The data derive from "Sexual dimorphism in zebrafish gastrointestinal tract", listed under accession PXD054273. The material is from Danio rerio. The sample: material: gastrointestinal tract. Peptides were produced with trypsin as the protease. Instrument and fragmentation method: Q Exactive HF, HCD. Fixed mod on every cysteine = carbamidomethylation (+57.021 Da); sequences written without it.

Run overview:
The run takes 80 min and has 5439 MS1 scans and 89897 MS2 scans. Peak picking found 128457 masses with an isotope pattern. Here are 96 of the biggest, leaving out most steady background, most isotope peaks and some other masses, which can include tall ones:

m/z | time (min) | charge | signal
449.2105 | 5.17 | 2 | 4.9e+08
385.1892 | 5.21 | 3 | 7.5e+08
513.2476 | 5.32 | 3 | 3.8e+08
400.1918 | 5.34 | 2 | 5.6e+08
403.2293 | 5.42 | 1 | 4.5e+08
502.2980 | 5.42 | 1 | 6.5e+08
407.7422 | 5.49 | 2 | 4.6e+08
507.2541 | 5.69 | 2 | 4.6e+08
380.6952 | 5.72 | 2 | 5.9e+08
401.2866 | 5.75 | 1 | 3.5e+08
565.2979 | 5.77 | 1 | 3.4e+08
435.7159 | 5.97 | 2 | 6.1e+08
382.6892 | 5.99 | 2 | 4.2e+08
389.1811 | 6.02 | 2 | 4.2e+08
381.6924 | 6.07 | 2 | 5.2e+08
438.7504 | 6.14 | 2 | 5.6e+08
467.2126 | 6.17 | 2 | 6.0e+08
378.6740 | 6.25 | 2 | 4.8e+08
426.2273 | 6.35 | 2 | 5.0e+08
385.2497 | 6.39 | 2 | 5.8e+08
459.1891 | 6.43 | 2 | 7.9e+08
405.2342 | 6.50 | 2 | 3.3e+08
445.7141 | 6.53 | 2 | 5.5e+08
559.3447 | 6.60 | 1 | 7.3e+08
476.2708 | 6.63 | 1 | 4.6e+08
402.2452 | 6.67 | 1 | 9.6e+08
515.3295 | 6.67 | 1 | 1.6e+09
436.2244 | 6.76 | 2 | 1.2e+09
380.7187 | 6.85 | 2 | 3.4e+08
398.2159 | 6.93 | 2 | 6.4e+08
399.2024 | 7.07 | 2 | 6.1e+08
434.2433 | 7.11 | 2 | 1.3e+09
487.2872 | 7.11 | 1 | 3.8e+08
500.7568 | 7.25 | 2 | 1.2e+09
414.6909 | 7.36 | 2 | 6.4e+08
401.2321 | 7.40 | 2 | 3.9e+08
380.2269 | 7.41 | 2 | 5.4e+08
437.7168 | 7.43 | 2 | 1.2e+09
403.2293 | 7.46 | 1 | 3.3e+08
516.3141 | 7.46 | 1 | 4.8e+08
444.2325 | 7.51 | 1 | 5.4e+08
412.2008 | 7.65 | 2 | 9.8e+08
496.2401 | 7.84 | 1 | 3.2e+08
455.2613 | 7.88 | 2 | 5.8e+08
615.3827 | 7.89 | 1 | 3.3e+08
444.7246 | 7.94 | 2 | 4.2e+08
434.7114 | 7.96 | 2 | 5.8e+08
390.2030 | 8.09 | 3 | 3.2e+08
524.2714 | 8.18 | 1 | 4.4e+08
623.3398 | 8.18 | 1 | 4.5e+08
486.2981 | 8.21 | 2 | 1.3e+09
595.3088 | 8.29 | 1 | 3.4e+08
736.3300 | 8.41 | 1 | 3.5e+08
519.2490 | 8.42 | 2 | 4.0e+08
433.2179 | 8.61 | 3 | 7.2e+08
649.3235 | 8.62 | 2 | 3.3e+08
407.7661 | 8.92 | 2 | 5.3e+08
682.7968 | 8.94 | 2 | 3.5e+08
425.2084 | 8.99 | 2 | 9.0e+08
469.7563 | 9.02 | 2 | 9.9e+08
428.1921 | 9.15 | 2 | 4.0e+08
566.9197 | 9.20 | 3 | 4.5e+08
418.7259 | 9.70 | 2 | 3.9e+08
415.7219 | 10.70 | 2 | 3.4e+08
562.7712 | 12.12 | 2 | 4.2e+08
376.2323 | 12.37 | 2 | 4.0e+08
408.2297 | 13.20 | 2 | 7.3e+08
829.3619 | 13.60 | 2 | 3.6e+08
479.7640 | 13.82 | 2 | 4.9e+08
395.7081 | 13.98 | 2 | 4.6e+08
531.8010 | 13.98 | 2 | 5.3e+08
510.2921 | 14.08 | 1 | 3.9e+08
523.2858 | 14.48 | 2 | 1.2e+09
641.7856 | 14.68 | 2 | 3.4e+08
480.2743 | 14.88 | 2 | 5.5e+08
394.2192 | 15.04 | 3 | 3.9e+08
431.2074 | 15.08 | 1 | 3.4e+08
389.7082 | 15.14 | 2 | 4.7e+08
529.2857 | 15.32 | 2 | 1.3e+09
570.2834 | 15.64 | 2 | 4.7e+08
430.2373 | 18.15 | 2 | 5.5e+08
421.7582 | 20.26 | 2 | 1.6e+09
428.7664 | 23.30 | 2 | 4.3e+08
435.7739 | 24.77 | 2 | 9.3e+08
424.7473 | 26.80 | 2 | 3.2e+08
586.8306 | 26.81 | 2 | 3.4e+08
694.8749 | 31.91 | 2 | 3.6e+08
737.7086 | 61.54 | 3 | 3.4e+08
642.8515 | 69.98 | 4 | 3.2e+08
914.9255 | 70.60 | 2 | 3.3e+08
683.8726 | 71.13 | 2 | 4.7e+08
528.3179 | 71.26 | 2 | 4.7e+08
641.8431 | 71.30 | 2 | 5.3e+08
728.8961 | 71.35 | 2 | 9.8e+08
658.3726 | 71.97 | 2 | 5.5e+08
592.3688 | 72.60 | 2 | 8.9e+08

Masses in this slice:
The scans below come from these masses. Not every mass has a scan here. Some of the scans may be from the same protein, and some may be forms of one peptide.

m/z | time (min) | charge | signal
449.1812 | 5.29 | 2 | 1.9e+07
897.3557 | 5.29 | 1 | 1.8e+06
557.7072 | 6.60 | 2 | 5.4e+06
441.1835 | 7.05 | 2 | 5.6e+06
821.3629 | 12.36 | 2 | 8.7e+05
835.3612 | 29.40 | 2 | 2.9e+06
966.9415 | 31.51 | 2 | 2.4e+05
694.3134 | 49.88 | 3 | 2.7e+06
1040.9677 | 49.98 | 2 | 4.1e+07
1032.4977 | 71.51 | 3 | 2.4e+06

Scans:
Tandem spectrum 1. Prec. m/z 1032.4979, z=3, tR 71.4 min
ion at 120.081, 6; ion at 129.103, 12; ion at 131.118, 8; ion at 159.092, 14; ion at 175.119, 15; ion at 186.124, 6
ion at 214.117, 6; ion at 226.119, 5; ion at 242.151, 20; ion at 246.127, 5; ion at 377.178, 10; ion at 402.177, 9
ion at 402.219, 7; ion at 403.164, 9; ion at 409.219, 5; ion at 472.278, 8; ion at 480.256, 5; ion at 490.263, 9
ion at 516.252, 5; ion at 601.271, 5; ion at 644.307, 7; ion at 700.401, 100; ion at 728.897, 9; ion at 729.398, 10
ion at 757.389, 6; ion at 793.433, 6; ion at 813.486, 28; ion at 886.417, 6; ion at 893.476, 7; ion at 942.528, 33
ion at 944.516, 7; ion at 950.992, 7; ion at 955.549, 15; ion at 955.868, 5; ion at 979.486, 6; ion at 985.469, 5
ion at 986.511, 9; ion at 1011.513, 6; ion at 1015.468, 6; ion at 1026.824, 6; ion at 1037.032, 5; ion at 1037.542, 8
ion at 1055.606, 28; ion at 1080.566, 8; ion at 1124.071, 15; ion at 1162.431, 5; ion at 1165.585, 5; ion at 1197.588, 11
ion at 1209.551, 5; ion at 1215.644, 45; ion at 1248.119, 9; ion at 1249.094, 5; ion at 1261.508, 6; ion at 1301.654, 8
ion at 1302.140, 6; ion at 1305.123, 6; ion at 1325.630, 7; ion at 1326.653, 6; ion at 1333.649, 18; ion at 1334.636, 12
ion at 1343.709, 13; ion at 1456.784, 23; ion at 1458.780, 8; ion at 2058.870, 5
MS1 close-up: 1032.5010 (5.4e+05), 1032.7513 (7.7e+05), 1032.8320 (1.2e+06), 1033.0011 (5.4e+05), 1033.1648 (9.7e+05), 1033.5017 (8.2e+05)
Matches:
  VSGWGNTM(ox)SSTADSNKLQCLEIPILSDR (confidence 99%)
Source protein: trypsin (prss59.1, F1R894)
Annotation:
immonium W 159.092
y1 175.119
b3-H2O 226.119
int. LQ 242.151
y3 377.178
int. CLE 403.164
y4 490.263
int. CLEI 516.252
b6 601.271
y6 700.401
y12^2 728.897
y12^2+i 729.398
y7 813.486
y15^2 893.476
y8 942.528
y16^2 950.992
y17^2 986.511
precursor-NH3^3 1026.824
y18^2 1037.032
y18^2+i 1037.542
y9 1055.606
y19^2 1080.566
y20^2 1124.071
y21-CH4SO^2 1165.585
y21^2 1197.588
y10 1215.644
y22^2 1248.119
y24-CH4SO^2 1301.654
y23^2 1305.123
y11-NH3 1326.653
y24^2 1333.649
y11 1343.709
y12 1456.784

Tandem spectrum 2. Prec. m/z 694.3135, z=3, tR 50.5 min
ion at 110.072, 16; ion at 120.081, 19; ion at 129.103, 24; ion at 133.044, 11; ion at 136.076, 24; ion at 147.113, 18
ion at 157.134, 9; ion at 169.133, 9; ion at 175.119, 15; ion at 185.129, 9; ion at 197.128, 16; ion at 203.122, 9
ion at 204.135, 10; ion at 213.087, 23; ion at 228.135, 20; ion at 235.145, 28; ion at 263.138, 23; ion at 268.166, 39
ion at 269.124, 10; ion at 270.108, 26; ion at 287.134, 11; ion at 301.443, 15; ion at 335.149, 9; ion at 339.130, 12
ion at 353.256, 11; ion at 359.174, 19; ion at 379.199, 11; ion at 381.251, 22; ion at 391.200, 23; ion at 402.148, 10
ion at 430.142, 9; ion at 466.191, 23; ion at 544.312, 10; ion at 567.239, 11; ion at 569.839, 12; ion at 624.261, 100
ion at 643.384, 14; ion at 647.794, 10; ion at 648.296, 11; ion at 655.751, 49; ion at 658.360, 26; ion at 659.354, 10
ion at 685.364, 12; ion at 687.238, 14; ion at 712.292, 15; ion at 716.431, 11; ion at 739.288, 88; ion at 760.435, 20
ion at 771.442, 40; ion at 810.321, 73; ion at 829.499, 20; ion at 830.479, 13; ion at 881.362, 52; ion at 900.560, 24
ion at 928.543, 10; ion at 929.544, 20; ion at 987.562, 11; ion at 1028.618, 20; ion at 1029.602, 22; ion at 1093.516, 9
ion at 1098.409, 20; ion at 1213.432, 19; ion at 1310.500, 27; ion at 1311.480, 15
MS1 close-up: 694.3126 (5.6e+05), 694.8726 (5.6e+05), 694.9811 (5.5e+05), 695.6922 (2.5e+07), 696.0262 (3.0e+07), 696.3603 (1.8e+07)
Matches:
  YVQPVALPN(deam)GCAADGTMCR (confidence 98%)
Source protein: trypsin (prss59.1, F1R894)
Annotation:
immonium C(cam) 133.044
immonium Y 136.076
int. AL-CO 157.134
int. PV-CO 169.133
y1 175.119
int. AL 185.129
int. PV 197.128
int. PN(deam) 213.087
int. VQ 228.135
a2 235.145
b2 263.138
int. PVA 268.166
int. PN(deam)G 270.108
y2 335.149
int. PVAL 381.251
b3 391.200
int. PN(deam)GC 430.142
y3 466.191
y4 567.239
y5 624.261
y12^2 655.751
b6 658.360
y13^2 712.292
y6 739.288
b7 771.442
y7 810.321
y8 881.362
y10 1098.409
y11 1213.432
y12 1310.500

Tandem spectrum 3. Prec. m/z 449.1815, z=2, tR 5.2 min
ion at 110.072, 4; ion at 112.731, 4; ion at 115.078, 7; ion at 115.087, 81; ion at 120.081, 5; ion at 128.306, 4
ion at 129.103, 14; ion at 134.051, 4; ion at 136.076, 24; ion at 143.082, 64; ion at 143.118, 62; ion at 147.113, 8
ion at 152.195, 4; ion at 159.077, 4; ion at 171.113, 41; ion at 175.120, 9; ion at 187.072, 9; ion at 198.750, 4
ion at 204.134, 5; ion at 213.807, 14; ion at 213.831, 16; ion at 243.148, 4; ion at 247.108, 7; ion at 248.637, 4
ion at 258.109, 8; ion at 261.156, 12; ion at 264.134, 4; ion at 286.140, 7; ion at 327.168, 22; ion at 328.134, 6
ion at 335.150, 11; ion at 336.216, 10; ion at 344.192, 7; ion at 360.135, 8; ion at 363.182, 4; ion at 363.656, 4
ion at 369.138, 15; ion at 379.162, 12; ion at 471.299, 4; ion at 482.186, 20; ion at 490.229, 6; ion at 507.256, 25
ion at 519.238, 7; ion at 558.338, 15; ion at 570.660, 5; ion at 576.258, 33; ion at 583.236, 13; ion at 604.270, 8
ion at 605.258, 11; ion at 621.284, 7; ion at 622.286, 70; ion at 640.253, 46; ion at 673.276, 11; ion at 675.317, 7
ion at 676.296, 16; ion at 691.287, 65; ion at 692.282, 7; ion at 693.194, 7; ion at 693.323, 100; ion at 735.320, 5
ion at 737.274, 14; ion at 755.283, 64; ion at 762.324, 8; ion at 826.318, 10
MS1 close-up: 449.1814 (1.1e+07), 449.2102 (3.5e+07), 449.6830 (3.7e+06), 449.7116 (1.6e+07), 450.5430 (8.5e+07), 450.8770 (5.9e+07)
Matches:
  AADGTM(ox)CR (confidence 99%)
Source protein: trypsin (prss59.1, F1R894)
Annotation:
a2 115.087
b2 143.082
y1 175.120
b3 258.109
y2 335.150
y6-H2O^2 369.138
y3 482.186
y4-CH4SO 519.238
y5-CH4SO 576.258
y4 583.236
y5 640.253
y6-CH4SO 691.287
y6-H2O 737.274
y6 755.283
y7-CH4SO 762.324
y7 826.318

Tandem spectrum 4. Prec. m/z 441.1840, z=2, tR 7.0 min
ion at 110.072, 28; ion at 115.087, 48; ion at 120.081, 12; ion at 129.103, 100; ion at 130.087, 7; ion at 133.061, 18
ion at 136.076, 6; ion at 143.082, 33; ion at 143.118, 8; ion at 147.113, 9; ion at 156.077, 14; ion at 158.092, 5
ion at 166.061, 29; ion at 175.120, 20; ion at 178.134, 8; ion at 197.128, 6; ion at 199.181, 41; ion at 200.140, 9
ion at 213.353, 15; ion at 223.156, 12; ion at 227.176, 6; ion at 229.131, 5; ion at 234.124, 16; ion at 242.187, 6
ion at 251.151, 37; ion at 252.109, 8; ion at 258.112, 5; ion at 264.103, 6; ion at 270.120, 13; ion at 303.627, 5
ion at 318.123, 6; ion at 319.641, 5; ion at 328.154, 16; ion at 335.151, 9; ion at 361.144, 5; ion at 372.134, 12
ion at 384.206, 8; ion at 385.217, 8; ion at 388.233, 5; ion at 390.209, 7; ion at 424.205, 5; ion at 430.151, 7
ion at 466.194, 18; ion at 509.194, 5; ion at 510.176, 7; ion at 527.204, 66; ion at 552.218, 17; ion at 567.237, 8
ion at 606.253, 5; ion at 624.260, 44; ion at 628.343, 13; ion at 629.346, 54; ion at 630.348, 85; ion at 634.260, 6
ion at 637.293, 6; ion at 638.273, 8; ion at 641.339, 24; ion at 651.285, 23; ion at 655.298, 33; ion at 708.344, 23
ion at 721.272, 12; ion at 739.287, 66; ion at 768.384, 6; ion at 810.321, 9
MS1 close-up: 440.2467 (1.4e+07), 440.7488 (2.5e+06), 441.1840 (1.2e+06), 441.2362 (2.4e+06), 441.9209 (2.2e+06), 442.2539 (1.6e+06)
Against scan 3, the neutral mass is about 16.00 Da lighter. Recurring here: scan 3's b2, b3, y1 and y2. Moved by the same mass: scan 3's y3 to 466.194, y4 to 567.237, y5 to 624.260, y6 to 739.287, y7 to 810.321.
Matches:
  AADGTMCR (confidence 99%)
Source protein: trypsin (prss59.1, F1R894)
Annotation:
a2 115.087
b2 143.082
y1-NH3 158.092
y1 175.120
b3 258.112
y5-H2O^2 303.627
y2-NH3 318.123
y2 335.151
y6-H2O^2 361.144
y3 466.194
y4 567.237
y5-H2O 606.253
y5 624.260
y6-H2O 721.272
y6 739.287
y7 810.321

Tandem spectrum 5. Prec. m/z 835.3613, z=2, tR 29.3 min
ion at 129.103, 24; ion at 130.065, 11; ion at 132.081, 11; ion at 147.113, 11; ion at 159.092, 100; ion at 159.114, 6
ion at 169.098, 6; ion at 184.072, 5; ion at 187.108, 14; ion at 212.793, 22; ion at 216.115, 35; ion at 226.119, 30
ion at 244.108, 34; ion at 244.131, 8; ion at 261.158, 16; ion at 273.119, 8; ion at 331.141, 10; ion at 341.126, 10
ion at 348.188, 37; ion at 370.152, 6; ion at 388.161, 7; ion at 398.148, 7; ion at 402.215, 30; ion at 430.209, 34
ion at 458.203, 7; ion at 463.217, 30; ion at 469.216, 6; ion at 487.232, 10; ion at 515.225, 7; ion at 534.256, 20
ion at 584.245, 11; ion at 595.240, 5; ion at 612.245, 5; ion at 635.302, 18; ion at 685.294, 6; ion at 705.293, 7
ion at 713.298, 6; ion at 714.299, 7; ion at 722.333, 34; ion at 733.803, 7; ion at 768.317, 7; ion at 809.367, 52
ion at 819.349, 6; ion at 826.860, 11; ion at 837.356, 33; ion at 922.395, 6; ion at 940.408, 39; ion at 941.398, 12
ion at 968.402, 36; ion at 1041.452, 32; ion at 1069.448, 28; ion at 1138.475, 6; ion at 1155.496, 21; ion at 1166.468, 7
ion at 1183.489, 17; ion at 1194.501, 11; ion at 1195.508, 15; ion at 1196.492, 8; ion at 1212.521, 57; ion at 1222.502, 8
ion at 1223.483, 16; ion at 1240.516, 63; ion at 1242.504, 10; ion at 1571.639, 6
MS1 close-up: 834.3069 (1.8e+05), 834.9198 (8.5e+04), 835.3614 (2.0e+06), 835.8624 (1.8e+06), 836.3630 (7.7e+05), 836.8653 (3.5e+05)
Matches:
  VSGWGNTMS(fo)STADSNK (confidence 70%)
  VSGWGNT(fo)MSSTADSNK (confidence 15%)
The peaks do not settle the modification site.
Source protein: trypsin (prss59.1, F1R894)
Annotation (first sequence):
y1-H2O 129.103
y1 147.113
immonium W 159.092
a2 159.114
b2-H2O 169.098
b2 187.108
int. GW-CO 216.115
b3-H2O 226.119
int. GW 244.108
b3 244.131
y2 261.158
int. GNT 273.119
int. SGW 331.141
y3 348.188
int. SGWG 388.161
a4 402.215
b4 430.209
y4 463.217
b5-H2O 469.216
b5 487.232
y5 534.256
b6-NH3 584.245
y12-NH3^2 612.245
y6 635.302
b7-NH3 685.294
y7 722.333
y14-NH3^2 733.803
y8-H2O 819.349
y8 837.356
y9 968.402
y10 1069.448
y11-NH3 1166.468
y11 1183.489
y12-H2O 1222.502
y12-NH3 1223.483
y12 1240.516

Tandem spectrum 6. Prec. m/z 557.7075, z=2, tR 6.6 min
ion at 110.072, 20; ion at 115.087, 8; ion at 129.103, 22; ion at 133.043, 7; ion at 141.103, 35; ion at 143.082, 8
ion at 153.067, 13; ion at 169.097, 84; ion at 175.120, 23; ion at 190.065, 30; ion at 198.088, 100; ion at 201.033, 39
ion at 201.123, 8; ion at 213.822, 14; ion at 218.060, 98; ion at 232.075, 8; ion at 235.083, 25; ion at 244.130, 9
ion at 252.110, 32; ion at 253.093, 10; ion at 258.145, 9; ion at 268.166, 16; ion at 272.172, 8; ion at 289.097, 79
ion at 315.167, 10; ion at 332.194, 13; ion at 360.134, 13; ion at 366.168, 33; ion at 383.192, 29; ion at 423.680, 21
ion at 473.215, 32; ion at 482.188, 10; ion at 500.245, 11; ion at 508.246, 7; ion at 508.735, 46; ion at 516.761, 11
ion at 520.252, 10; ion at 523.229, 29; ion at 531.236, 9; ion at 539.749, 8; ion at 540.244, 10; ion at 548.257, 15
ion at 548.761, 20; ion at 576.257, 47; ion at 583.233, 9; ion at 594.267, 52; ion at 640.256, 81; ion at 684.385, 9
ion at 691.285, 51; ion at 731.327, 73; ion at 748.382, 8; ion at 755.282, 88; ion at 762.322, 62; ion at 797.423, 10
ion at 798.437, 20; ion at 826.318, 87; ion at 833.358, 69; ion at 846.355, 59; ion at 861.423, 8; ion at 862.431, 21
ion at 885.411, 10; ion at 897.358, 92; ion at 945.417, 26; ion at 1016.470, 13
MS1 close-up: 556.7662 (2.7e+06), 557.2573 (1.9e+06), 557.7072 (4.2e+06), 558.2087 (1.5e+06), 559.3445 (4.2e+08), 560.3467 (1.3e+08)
Relative to scan 3, the neutral mass is about 217.05 Da heavier. Shared peaks include that scan's y1, y3, y4, y5, y6 and y7. Shifted by that mass: scan 3's b2 to 360.134 (b4 here).
Matches:
  GCAADGTM(ox)CR (confidence 99%)
Source protein: trypsin (prss59.1, F1R894)
Annotation:
immonium C(cam) 133.043
y1 175.120
a2 190.065
b2 218.060
b3 289.097
b4 360.134
y3 482.188
y5-CH4SO 576.257
y4 583.233
y5 640.256
y6-CH4SO 691.285
y6 755.282
y7-CH4SO 762.322
y7 826.318
y8-CH4SO 833.358
y8 897.358

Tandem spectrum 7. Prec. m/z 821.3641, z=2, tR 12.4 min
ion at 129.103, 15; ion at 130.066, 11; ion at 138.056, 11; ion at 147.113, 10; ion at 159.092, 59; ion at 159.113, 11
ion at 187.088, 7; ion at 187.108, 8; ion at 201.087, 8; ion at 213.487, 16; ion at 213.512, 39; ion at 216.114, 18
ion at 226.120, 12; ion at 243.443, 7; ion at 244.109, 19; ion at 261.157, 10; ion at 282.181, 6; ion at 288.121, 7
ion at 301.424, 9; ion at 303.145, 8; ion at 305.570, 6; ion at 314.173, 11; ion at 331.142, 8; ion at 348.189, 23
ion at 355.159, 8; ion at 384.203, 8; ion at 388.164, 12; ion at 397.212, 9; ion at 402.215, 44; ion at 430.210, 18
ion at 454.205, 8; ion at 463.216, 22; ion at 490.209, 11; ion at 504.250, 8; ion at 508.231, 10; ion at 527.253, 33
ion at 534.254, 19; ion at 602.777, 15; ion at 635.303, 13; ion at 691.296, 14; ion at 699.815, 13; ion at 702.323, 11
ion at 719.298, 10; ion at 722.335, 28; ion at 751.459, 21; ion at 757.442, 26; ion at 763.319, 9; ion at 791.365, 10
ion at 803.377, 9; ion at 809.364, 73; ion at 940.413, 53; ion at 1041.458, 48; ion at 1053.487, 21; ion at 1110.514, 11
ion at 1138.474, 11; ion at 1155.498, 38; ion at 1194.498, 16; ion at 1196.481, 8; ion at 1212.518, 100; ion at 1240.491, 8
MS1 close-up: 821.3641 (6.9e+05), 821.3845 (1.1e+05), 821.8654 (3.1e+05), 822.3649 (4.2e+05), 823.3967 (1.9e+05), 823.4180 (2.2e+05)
Matches:
  VSGWGNTMSSTADSNK (confidence 99%)
Source protein: trypsin (prss59.1, F1R894)
Annotation:
y1-H2O 129.103
y1 147.113
immonium W 159.092
a2 159.113
b2 187.108
int. GW-CO 216.114
b3-H2O 226.120
int. GW 244.109
y2 261.157
int. TAD 288.121
int. SGW 331.142
y3 348.189
int. SGWG 388.164
a4 402.215
b4 430.210
y4 463.216
y5 534.254
y6 635.303
y13-NH3^2 691.296
b7 702.323
y7 722.335
y15-NH3^2 763.319
y8 809.364
y9 940.413
y10 1041.458
y11-NH3 1138.474
y11 1155.498
y12 1212.518

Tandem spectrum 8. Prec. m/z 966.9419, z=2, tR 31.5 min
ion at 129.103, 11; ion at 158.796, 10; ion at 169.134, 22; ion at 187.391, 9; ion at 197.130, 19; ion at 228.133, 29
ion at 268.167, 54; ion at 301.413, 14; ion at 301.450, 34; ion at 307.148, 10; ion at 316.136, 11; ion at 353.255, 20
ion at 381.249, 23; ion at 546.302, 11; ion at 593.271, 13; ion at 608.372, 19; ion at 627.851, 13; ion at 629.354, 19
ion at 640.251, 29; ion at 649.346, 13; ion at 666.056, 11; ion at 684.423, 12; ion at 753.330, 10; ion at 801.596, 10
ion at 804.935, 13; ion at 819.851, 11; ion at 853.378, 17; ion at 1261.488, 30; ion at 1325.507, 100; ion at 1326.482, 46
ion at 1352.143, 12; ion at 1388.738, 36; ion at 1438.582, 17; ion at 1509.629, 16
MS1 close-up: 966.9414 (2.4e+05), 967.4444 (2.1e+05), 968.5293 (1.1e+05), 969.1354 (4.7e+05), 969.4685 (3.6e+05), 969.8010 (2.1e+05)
Matches:
  VQPVALPNGCAADGTM(ox)CR (confidence 90%)
Source protein: trypsin (prss59.1, F1R894)
Annotation:
b2 228.133
int. PVA 268.167
int. PVAL 381.249
b6 608.372
y5 640.251
y16^2 853.378
y12 1325.507
y13 1438.582
y14 1509.629

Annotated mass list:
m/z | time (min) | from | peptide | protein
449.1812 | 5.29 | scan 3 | AADGTM(ox)CR | prss59.1
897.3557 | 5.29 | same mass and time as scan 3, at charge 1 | AADGTM(ox)CR | prss59.1
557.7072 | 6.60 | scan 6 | GCAADGTM(ox)CR | prss59.1
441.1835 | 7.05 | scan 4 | AADGTMCR | prss59.1
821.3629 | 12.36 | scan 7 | VSGWGNTMSSTADSNK | prss59.1
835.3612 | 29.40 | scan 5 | VSGWGNTMS(fo)STADSNK (site uncertain) | prss59.1
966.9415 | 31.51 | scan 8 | VQPVALPNGCAADGTM(ox)CR | prss59.1
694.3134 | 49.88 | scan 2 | YVQPVALPN(deam)GCAADGTMCR | prss59.1
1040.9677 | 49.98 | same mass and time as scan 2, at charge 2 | YVQPVALPN(deam)GCAADGTMCR | prss59.1
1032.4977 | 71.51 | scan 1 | VSGWGNTM(ox)SSTADSNKLQCLEIPILSDR | prss59.1

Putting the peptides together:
- Scans 1, 2, 3, 4, 5, 6, 7 and 8: 6 peptides of trypsin (prss59.1, F1R894). These scans cover residues 119-165 of its 242 residues.